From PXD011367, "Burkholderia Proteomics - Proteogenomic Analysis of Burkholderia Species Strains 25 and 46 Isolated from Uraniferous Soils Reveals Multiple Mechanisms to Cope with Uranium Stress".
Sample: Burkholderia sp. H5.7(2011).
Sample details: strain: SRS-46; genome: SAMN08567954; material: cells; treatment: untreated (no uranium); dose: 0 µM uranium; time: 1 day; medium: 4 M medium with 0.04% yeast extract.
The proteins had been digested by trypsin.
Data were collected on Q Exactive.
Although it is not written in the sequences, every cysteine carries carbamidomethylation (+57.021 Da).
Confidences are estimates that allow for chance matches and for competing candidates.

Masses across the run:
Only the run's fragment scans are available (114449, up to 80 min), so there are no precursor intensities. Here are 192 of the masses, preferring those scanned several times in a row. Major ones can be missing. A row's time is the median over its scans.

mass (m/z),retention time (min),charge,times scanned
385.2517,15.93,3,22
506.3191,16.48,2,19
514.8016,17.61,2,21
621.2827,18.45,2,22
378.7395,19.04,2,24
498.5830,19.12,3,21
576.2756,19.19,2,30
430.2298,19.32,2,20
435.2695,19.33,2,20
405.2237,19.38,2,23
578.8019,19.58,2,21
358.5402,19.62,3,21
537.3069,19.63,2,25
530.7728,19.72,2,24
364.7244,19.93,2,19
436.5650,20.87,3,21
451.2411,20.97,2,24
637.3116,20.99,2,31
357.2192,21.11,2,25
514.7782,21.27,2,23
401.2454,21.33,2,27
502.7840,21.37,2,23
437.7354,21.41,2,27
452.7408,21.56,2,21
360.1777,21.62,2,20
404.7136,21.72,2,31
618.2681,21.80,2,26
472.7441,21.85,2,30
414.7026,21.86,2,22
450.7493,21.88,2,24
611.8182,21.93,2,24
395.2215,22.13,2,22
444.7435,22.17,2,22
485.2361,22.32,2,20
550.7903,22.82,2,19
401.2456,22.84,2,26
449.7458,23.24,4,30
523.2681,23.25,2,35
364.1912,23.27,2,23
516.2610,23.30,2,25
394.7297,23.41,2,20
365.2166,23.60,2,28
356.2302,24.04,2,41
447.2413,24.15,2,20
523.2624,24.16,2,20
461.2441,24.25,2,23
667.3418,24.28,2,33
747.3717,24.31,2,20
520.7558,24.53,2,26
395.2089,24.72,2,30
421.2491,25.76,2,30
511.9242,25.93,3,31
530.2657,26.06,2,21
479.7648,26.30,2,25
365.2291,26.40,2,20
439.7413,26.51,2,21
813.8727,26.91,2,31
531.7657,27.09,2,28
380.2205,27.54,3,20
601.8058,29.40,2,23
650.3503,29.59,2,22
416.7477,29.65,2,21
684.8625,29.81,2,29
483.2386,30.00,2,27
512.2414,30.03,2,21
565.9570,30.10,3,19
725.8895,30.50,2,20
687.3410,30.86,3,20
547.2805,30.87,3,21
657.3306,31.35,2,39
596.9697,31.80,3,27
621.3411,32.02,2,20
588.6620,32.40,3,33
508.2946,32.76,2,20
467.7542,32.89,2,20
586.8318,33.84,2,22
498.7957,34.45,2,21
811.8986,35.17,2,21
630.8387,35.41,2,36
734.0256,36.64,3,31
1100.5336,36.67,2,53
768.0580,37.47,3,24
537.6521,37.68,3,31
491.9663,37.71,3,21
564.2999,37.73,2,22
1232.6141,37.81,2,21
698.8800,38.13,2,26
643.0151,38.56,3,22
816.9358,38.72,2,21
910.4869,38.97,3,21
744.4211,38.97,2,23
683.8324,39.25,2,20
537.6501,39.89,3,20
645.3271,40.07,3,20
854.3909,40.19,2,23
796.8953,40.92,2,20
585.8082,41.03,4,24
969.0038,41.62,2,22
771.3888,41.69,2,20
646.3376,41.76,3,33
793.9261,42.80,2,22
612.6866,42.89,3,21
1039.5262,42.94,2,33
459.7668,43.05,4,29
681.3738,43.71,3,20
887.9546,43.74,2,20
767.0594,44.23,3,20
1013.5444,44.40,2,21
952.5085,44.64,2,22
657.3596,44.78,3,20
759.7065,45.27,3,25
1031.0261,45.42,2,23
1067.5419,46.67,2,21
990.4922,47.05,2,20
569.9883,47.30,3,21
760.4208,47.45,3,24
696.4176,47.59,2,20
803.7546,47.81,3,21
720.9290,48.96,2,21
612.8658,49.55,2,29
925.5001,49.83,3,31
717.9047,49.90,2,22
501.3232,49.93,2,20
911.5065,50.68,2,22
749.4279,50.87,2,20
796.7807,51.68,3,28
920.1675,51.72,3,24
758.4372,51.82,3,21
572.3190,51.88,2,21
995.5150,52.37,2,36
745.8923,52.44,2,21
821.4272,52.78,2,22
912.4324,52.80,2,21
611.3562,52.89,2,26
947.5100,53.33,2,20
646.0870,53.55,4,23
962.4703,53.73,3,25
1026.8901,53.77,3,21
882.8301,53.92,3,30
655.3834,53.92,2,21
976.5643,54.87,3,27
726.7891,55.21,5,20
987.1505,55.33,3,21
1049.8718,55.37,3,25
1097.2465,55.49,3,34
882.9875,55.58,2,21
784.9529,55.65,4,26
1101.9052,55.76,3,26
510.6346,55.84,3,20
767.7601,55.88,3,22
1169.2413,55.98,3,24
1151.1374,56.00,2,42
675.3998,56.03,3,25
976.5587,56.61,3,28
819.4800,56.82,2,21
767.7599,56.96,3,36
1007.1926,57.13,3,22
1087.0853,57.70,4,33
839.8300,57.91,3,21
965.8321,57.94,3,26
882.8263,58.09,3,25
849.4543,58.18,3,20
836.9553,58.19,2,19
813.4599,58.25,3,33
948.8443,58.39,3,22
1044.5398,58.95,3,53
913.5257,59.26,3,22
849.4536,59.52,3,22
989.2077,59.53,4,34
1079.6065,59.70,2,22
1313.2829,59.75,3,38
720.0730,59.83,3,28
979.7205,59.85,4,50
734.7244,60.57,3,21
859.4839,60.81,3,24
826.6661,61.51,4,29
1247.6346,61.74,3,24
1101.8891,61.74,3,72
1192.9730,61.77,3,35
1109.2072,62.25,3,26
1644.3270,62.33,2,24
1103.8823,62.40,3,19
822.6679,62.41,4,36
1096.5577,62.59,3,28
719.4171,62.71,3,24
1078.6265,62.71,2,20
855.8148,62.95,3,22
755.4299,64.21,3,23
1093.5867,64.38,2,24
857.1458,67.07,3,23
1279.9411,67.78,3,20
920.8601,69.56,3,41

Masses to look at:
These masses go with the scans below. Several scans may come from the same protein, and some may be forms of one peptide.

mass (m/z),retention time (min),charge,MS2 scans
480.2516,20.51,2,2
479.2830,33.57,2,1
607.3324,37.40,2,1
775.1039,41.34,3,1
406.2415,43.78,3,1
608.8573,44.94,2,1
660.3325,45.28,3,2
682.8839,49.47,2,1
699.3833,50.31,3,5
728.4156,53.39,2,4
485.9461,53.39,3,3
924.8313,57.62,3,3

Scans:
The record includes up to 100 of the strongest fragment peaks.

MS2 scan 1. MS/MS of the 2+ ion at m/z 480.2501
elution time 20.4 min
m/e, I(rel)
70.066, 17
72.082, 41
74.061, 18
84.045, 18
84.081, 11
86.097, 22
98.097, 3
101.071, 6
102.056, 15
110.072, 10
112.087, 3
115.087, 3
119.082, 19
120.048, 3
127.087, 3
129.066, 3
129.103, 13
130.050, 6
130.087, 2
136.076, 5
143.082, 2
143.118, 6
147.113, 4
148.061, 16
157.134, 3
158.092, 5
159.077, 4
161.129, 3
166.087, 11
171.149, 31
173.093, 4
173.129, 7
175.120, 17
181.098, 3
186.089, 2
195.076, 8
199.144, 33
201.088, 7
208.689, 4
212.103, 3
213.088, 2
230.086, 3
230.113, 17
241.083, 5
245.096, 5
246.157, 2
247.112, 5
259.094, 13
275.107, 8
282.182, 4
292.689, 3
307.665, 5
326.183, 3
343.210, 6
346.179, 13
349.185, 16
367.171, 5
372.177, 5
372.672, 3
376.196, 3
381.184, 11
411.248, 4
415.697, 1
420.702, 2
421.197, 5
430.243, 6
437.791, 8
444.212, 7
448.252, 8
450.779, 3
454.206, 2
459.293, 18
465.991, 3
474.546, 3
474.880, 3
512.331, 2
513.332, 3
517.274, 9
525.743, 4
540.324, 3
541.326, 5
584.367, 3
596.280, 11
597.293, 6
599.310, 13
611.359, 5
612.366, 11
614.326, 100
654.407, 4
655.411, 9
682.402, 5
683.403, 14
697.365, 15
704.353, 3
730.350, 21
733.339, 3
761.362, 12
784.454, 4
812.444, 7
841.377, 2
Sequence: VVM(+15.99)PSSPAR
Estimated confidence: 99%
Protein: 2-oxoisovalerate dehydrogenase (WT26_18240, A0A1B4PV14, Burkholderia cepacia)
Peak labels: {"y6": 614.326, "imm. V": 72.082, "b2": 199.144, "a2": 171.149, "y1": 175.120, "imm. P": 70.066, "y7-CH4SO^2+": 349.185, "y7-CH4SO": 697.365, "b3": 346.179, "y7": 761.362, "y7^2+": 381.184, "y5": 517.274, "parent-CH4SO^2+": 448.252, "y4": 430.243, "y3": 343.210, "y6^2+": 307.665, "y7-H2O^2+": 372.177, "y1-NH3": 158.092, "b3-CH4SO": 282.182, "y3-NH3": 326.183, "y7-NH3^2+": 372.672, "imm. R-NH3": 112.087, "y2": 246.157}

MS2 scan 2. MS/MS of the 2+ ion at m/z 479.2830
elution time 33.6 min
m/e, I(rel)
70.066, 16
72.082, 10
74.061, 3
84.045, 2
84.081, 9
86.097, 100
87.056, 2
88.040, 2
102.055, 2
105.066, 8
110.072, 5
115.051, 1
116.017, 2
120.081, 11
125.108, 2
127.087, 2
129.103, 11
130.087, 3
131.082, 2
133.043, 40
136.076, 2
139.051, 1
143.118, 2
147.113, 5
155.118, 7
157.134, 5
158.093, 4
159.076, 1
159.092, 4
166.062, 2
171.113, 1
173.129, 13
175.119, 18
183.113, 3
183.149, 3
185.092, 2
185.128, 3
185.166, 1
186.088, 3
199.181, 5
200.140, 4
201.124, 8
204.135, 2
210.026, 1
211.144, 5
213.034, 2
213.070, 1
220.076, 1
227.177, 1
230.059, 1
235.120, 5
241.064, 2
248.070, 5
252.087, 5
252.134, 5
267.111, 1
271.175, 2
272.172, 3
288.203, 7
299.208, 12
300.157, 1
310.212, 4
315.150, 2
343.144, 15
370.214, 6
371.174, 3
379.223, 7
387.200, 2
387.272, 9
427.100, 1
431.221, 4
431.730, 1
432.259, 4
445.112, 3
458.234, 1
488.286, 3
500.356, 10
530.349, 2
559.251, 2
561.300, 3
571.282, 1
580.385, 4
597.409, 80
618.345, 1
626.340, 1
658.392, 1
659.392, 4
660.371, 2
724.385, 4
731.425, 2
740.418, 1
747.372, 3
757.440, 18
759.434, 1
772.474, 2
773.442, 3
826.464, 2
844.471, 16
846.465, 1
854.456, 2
Sequence: LSCPLVLR
Estimated confidence: 99%
Protein: 2-oxoisovalerate dehydrogenase (WT26_18240, A0A1B4PV14, Burkholderia cepacia)
Peak labels: {"imm. L/I": 86.097, "y5": 597.409, "imm. C(cam)": 133.043, "y6": 757.440, "y1": 175.119, "y7": 844.471, "imm. P": 70.066, "b3-H2O": 343.144, "a2": 173.129, "y5^2+": 299.208, "y4": 500.356, "imm. V": 72.082, "y3": 387.272, "b2": 201.124, "y6^2+": 379.223, "y2": 288.203, "int PL": 211.144, "int SC": 248.070, "int PLV": 310.212, "y1-NH3": 158.093, "y5-NH3": 580.385, "int PL-CO": 183.149, "int CPL": 371.174, "b2-H2O": 183.113, "y2-NH3": 271.175, "y7-H2O": 826.464, "int SC-CO": 220.076, "int SC-H2O": 230.059, "y6-NH3": 740.418}

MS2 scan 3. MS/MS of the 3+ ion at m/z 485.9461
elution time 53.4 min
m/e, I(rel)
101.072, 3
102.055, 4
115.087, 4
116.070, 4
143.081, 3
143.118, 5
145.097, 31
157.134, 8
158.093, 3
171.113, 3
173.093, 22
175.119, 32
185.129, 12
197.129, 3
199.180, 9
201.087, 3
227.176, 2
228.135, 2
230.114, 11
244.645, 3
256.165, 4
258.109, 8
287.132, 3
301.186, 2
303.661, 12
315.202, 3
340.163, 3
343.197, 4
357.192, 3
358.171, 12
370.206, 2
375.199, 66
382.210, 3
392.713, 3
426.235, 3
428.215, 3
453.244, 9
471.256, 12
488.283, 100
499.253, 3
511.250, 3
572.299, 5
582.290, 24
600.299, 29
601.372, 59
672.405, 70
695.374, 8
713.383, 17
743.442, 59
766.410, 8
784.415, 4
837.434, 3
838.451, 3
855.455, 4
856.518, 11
Sequence: unidentified

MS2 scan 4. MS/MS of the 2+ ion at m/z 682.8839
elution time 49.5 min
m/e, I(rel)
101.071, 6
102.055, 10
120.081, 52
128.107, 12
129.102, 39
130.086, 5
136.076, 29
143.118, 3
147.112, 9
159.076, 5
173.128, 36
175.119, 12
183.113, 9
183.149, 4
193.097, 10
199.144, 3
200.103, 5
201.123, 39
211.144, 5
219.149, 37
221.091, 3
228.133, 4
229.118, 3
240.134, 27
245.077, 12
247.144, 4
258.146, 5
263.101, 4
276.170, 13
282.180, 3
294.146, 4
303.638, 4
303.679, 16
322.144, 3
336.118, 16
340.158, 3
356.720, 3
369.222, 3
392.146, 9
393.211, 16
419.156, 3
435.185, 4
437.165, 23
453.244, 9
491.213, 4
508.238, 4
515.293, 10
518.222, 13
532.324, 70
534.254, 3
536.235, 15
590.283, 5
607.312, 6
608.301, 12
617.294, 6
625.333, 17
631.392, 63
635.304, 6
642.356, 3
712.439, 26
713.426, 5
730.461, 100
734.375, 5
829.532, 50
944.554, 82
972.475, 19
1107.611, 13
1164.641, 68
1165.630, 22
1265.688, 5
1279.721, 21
Sequence: VTGYDVVVPLFR
Estimated confidence: 99%
Protein: 2-oxoisovalerate dehydrogenase (WT26_18240, A0A1B4PV14, Burkholderia cepacia)
Peak labels: {"y6": 730.461, "y8": 944.554, "y4": 532.324, "y10": 1164.641, "y5": 631.392, "imm. F": 120.081, "y7": 829.532, "b2": 201.123, "a2": 173.128, "imm. Y": 136.076, "b3-H2O": 240.134, "int TGYD": 437.165, "int GYD": 336.118, "b5": 536.235, "b5-H2O": 518.222, "y9": 1107.611, "y1": 175.119, "y4-NH3": 515.293, "int GY-CO": 193.097, "b2-H2O": 183.113, "a6": 607.312, "b6": 635.304, "b6-H2O": 617.294, "int PL": 211.144, "y11": 1265.688, "b7": 734.375, "b3": 258.146, "int TG": 159.076, "int GYDV": 435.185, "a5": 508.238, "int PL-CO": 183.149, "int GY": 221.091, "int VV": 199.144}

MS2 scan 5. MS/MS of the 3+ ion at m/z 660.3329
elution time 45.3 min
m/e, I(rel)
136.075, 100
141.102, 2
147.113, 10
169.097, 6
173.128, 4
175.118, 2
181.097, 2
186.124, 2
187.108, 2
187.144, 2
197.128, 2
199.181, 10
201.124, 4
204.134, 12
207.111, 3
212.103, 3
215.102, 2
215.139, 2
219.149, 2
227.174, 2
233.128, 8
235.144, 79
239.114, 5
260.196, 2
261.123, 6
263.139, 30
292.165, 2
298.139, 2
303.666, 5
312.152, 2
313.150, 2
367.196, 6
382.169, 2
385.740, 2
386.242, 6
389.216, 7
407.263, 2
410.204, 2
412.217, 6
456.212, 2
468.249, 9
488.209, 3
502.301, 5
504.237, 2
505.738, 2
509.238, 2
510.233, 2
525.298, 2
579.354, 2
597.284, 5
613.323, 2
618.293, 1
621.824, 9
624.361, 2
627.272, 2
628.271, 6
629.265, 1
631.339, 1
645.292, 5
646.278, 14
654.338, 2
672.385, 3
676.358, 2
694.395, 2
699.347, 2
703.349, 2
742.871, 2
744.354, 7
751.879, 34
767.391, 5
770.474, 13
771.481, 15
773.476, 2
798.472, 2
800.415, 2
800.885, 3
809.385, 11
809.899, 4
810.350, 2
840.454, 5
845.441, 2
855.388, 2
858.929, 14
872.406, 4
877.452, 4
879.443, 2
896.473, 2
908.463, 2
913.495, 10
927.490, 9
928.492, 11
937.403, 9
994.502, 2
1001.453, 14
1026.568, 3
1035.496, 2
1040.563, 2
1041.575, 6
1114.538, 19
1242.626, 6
Sequence: YVVDPYKLEQFETYGK
Estimated confidence: 99%
Protein: NIPSNAP family containing protein (WJ35_27735, A0A1B4LNL8, Burkholderia ubonensis)
Peak labels: {"imm. Y": 136.075, "a2": 235.144, "y12^2+": 751.879, "b2": 263.139, "y9": 1114.538, "y8": 1001.453, "y14^2+": 858.929, "y2": 204.134, "y13^2+": 809.385, "y1": 147.113, "y4": 468.249, "y10^2+": 621.824, "int PY-CO": 233.128, "y6": 744.354, "int PYK": 389.216, "y3": 367.196, "y10": 1242.626, "int PY": 261.123, "y5": 597.284, "int PYKL": 502.301, "y7": 872.406, "y13-NH3^2+": 800.885, "y11^2+": 703.349, "int VDP": 312.152, "int VD": 215.102, "y15^2+": 908.463, "y2-H2O": 186.124, "y12-H2O^2+": 742.871, "y7-NH3": 855.388, "parent-H2O^3+": 654.338, "int YK": 292.165, "y2-NH3": 187.108, "int PYKLE": 631.339}

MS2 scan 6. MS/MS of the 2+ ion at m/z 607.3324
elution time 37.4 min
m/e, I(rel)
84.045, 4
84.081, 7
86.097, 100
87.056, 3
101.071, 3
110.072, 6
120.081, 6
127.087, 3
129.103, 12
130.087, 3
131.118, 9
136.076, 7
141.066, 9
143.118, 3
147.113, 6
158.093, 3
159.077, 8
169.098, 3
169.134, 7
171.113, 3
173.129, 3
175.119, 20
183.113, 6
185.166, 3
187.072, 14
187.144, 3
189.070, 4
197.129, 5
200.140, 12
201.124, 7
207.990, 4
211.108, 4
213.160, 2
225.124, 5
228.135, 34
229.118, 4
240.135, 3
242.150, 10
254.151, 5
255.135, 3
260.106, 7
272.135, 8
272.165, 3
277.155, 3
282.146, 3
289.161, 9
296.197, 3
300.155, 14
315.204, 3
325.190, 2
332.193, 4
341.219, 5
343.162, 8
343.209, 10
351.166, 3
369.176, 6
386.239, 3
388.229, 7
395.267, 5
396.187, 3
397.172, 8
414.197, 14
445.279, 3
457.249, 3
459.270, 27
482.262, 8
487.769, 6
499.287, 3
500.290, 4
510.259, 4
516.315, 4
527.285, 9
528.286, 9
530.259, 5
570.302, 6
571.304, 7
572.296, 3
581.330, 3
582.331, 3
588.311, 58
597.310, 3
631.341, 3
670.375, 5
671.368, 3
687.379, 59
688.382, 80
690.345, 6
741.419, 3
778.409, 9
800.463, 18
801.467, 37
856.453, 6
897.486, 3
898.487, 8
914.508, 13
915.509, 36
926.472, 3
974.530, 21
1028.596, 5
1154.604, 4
Sequence: ADLNLVEAVNR
Estimated confidence: 99%
Protein: 2-oxoisovalerate dehydrogenase (WT26_18240, A0A1B4PV14, Burkholderia cepacia)
Peak labels: {"imm. L/I": 86.097, "y6": 687.379, "y5": 588.311, "int LN": 228.135, "y4": 459.270, "y1": 175.119, "y7": 800.463, "b3": 300.155, "b4": 414.197, "b2": 187.072, "y8": 914.508, "int LN-CO": 200.140, "b5": 527.285, "y2": 289.161, "int DLN": 343.162, "y2-NH3": 272.135, "b4-NH3": 397.172, "a2": 159.077, "y3": 388.229, "int DL-CO": 201.124, "y5-H2O": 570.302, "int LNL": 341.219, "int DL": 229.118, "b5-NH3": 510.259, "imm. E-H2O": 84.045, "int AV-CO": 143.118, "a5": 499.287, "y1-NH3": 158.093, "int LV-CO": 185.166, "b3-H2O": 282.146, "imm. N": 87.056, "b4-H2O": 396.187, "int AV": 171.113, "y8-NH3": 897.486, "a3": 272.165, "int LV": 213.160}

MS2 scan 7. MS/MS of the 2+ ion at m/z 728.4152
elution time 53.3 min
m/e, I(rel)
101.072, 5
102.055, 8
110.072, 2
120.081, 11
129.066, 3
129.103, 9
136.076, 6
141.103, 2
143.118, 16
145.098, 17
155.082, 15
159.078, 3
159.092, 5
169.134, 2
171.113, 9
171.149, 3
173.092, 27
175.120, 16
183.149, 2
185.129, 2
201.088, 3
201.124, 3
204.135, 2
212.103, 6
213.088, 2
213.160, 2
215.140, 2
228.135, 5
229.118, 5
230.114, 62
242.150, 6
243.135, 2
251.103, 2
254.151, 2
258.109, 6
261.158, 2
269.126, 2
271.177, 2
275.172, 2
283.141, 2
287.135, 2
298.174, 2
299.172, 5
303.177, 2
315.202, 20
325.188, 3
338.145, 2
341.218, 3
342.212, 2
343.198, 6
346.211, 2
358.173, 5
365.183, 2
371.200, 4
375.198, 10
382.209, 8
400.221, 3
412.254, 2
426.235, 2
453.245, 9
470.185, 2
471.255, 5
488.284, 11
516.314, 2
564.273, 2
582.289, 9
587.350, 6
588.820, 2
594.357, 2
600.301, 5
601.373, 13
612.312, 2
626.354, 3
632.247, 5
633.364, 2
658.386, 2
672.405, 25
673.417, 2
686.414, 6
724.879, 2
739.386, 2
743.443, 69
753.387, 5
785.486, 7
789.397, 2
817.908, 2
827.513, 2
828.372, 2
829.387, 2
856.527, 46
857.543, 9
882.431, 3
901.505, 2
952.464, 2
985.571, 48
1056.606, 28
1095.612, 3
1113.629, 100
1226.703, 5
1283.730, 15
Sequence: unidentified

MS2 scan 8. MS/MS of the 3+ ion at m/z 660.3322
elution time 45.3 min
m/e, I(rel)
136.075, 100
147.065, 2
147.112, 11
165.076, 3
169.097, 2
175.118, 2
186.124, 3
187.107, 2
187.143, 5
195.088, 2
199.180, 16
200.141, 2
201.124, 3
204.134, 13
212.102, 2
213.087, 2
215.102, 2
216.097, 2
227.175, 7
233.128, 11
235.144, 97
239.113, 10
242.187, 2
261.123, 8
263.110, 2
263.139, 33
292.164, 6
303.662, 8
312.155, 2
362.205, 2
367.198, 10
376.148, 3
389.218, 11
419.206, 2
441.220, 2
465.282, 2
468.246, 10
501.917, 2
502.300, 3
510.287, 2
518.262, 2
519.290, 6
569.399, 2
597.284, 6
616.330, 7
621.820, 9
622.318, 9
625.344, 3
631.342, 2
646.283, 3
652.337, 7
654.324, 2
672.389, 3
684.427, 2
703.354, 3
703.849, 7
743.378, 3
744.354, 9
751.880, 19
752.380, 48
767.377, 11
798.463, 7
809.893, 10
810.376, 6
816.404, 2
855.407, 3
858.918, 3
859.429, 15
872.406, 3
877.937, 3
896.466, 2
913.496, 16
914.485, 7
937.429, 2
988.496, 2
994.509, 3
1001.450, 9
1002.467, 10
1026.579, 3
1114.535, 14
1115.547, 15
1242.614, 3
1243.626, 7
Same precursor as scan 5 and at about the same time. The peaks in common include that scan's y7, y8, y9, y10, y10^2+, y11^2+, y12^2+ and y14^2+.
Sequence: YVVDPYKLEQFETYGK
Estimated confidence: 99%
Protein: NIPSNAP family containing protein (WJ35_27735, A0A1B4LNL8, Burkholderia ubonensis)
Peak labels: {"imm. Y": 136.075, "a2": 235.144, "b2": 263.139, "y12^2+": 751.880, "y9 iso1": 1115.547, "y9": 1114.535, "y2": 204.134, "y1": 147.112, "int PYK": 389.218, "int PY-CO": 233.128, "y3": 367.198, "y4": 468.246, "y6": 744.354, "y10^2+ iso1": 622.318, "y10^2+": 621.820, "y8": 1001.450, "int PY": 261.123, "y5": 597.284, "int YK": 292.164, "y7": 872.406, "y11^2+": 703.354, "y10": 1242.614, "y12-NH3^2+": 743.378, "y14^2+": 858.918, "int DPY": 376.148, "int PYKL": 502.300, "y2-H2O": 186.124, "int VD": 215.102, "int DP": 213.087, "parent-H2O^3+": 654.324, "int VDP": 312.155, "int PYKLE": 631.342, "int KL": 242.187, "int LEQF": 518.262, "y2-NH3": 187.107, "b3": 362.205}

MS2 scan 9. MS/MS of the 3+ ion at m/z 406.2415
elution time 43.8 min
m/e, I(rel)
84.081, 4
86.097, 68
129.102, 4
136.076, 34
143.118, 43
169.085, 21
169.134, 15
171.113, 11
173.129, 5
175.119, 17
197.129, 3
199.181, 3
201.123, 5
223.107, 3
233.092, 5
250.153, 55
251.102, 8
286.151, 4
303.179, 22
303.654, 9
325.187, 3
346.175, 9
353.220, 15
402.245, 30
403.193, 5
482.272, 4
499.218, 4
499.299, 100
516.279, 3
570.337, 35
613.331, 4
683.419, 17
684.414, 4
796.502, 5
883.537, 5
Sequence: GLYSLLAPVQR
Estimated confidence: 99%
Protein: 2-oxoisovalerate dehydrogenase (WT26_18240, A0A1B4PV14, Burkholderia cepacia)
Peak labels: {"y4": 499.299, "imm. L/I": 86.097, "y4^2+": 250.153, "a2": 143.118, "y5": 570.337, "imm. Y": 136.076, "y3": 402.245, "y2": 303.179, "y6": 683.419, "y1": 175.119, "int PV-CO": 169.134, "b2": 171.113, "int YS": 251.102, "int SL": 201.123, "y7": 796.502, "int SL-CO": 173.129, "int YS-H2O": 233.092, "y8": 883.537, "y4-NH3": 482.272, "y2-NH3": 286.151, "int PV": 197.129, "int YS-CO": 223.107, "b5-H2O": 516.279, "int PVQ": 325.187}

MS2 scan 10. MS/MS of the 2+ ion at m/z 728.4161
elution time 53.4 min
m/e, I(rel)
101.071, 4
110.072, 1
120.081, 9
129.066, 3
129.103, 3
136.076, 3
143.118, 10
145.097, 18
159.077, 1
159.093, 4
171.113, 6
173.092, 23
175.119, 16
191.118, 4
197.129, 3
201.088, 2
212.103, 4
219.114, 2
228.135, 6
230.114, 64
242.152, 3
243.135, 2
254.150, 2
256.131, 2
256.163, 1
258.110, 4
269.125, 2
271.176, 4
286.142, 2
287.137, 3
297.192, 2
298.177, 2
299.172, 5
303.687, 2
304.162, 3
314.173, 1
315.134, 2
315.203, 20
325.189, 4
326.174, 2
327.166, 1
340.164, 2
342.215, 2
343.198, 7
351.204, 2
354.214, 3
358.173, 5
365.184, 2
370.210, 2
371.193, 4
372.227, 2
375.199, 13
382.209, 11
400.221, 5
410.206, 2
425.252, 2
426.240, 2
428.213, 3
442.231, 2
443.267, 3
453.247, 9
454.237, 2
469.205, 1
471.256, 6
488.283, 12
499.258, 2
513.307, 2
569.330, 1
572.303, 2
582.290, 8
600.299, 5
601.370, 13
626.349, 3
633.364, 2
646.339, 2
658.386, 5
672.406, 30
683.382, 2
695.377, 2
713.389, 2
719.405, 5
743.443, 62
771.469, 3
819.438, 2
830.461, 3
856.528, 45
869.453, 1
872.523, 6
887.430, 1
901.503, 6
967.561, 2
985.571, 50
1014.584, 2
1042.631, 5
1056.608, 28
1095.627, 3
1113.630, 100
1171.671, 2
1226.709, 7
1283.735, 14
Sequence: unknown

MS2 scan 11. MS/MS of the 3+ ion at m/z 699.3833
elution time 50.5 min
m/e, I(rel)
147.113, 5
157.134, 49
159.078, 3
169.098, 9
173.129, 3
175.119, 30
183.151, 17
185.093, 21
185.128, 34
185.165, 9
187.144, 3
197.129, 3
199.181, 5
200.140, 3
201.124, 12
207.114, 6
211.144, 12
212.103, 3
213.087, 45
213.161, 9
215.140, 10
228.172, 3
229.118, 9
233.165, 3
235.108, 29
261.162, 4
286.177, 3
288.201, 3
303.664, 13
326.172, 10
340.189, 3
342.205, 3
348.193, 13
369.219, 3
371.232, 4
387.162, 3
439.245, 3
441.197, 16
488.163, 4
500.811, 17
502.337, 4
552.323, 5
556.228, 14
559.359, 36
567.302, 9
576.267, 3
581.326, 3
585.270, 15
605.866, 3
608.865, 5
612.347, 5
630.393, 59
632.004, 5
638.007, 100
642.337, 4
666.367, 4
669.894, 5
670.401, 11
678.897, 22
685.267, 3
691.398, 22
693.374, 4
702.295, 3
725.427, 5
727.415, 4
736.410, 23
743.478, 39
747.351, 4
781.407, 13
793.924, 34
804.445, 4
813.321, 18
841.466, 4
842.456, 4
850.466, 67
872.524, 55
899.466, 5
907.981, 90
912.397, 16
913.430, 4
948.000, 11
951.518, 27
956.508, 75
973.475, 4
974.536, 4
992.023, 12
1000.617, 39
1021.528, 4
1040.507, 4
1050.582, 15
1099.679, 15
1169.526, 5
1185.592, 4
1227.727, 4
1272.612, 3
Sequence: no peptide assigned

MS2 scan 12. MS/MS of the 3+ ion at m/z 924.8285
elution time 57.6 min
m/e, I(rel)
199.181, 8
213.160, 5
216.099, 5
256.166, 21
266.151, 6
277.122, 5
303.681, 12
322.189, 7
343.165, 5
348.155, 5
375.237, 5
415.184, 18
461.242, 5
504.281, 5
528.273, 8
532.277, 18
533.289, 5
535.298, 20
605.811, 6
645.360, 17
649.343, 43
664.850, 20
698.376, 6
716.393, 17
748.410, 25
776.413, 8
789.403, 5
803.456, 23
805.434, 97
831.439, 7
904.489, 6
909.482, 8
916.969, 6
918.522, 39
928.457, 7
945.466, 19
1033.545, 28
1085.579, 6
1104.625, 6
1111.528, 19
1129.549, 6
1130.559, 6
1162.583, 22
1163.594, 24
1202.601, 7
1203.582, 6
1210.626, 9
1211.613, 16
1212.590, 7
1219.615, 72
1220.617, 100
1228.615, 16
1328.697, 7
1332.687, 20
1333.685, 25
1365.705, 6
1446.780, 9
Sequence: ALAYELANDPAVVLLGEDIGVNGGVFR
Estimated confidence: 99%
Protein: 2-oxoisovalerate dehydrogenase (WT26_18240, A0A1B4PV14, Burkholderia cepacia)
Peak labels: {"y12 iso1": 1220.617, "y8": 805.434, "y12": 1219.615, "y6": 649.343, "y9": 918.522, "y10": 1033.545, "y13 iso1": 1333.685, "y7": 748.410, "y11 iso1": 1163.594, "y11": 1162.583, "b3": 256.166, "y5": 535.298, "y13": 1332.687, "b11-H2O": 1111.528, "int LGED": 415.184, "b12-NH3": 1211.613, "b12": 1228.615, "b12-H2O": 1210.626, "y2": 322.189, "y12-NH3": 1202.601, "b11 iso1": 1130.559, "b11": 1129.549, "int VL": 213.160}

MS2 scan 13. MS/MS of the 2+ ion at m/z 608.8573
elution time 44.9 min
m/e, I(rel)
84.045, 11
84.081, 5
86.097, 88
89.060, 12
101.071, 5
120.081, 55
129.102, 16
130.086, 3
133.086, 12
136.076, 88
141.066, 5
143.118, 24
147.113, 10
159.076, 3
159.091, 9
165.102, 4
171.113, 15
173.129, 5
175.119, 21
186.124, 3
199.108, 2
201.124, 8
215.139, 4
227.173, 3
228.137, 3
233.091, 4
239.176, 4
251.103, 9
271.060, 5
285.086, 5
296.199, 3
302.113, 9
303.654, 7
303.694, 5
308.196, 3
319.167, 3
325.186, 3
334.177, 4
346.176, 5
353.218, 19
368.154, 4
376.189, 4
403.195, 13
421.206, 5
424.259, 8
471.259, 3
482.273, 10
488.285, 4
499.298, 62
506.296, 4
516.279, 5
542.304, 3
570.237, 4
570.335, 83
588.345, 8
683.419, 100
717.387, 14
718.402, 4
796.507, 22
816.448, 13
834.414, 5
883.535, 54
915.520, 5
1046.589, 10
Same neutral mass as scan 9, at another charge. The peaks in common include that scan's b2, y1, y4, y5, y6, y7 and y8.
Sequence: GLYSLLAPVQR
Estimated confidence: 99%
Protein: 2-oxoisovalerate dehydrogenase (WT26_18240, A0A1B4PV14, Burkholderia cepacia)
Peak labels: {"y6": 683.419, "imm. Y": 136.076, "imm. L/I": 86.097, "y5": 570.335, "y4": 499.298, "y8": 883.535, "a2": 143.118, "y7": 796.507, "y1": 175.119, "b2": 171.113, "b4-H2O": 403.195, "imm. Q-NH3": 84.045, "y4-NH3": 482.273, "y9": 1046.589, "int YS": 251.103, "int SL": 201.124, "b5-H2O": 516.279, "imm. Q": 101.071, "b4": 421.206, "int SL-CO": 173.129, "int YS-H2O": 233.091, "b3": 334.177, "int LL": 227.173, "int PVQ": 325.186}

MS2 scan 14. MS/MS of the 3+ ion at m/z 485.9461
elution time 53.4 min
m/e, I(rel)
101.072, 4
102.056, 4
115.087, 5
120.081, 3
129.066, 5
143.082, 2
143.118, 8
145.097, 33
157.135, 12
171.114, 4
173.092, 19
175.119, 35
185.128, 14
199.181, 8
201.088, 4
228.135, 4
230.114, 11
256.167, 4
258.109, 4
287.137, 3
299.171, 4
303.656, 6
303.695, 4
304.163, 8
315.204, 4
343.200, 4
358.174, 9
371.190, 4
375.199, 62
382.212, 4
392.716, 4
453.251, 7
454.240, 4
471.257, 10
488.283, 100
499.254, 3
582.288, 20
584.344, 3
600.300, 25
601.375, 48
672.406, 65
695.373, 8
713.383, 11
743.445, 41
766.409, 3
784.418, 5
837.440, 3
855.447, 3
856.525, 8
Sequence: unidentified

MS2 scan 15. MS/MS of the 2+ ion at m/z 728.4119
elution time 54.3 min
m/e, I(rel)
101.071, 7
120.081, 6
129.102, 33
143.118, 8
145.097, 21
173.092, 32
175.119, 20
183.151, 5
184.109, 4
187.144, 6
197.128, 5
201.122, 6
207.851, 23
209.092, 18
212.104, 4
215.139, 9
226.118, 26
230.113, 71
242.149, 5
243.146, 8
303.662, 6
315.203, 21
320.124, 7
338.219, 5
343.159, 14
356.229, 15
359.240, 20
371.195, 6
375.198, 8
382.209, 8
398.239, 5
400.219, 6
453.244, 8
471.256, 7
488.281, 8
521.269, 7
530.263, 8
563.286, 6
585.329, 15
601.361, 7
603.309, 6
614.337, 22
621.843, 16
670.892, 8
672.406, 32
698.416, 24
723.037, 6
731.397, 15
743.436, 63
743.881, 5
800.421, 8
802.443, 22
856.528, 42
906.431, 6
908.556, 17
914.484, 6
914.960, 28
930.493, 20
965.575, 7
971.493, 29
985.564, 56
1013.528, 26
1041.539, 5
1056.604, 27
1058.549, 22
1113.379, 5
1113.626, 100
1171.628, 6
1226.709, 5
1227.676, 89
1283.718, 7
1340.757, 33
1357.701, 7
Sequence: unidentified

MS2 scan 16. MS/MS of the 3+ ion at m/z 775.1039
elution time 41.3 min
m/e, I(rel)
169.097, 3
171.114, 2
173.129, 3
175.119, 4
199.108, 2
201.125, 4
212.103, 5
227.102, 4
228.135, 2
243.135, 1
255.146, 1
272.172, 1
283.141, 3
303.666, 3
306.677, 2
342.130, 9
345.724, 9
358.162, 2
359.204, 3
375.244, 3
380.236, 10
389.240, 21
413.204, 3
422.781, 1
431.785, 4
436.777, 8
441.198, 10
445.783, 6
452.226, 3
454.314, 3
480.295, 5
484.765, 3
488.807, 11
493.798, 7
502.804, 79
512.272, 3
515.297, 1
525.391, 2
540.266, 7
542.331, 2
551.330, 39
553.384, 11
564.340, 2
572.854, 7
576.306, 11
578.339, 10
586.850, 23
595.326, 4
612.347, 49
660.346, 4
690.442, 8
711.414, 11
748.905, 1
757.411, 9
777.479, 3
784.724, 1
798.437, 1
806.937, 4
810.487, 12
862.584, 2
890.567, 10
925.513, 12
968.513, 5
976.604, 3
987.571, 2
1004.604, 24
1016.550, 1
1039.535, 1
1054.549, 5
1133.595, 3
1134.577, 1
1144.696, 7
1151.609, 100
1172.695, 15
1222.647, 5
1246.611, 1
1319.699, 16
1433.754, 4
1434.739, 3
Sequence: none found

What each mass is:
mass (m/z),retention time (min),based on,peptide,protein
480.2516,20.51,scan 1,VVM(+15.99)PSSPAR,2-oxoisovalerate dehydrogenase (A0A1B4PV14)
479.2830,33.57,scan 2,LSCPLVLR,2-oxoisovalerate dehydrogenase (A0A1B4PV14)
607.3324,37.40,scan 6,ADLNLVEAVNR,2-oxoisovalerate dehydrogenase (A0A1B4PV14)
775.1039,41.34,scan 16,no label,-
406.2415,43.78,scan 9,GLYSLLAPVQR,2-oxoisovalerate dehydrogenase (A0A1B4PV14)
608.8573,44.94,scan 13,GLYSLLAPVQR,2-oxoisovalerate dehydrogenase (A0A1B4PV14)
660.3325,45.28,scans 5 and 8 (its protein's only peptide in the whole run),YVVDPYKLEQFETYGK,NIPSNAP family containing protein (A0A1B4LNL8) (rests on one peptide)
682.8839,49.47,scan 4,VTGYDVVVPLFR,2-oxoisovalerate dehydrogenase (A0A1B4PV14)
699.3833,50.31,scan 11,no label,-
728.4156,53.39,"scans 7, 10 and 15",no label,-
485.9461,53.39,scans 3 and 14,no label,-
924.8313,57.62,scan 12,ALAYELANDPAVVLLGEDIGVNGGVFR,2-oxoisovalerate dehydrogenase (A0A1B4PV14)

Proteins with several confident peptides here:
- Scans 1, 2, 4, 6, 9, 12 and 13: 6 peptides of 2-oxoisovalerate dehydrogenase (WT26_18240, A0A1B4PV14, Burkholderia cepacia). These scans cover residues 2-39, 109-116, 145-153 and 281-303 of its 326 residues.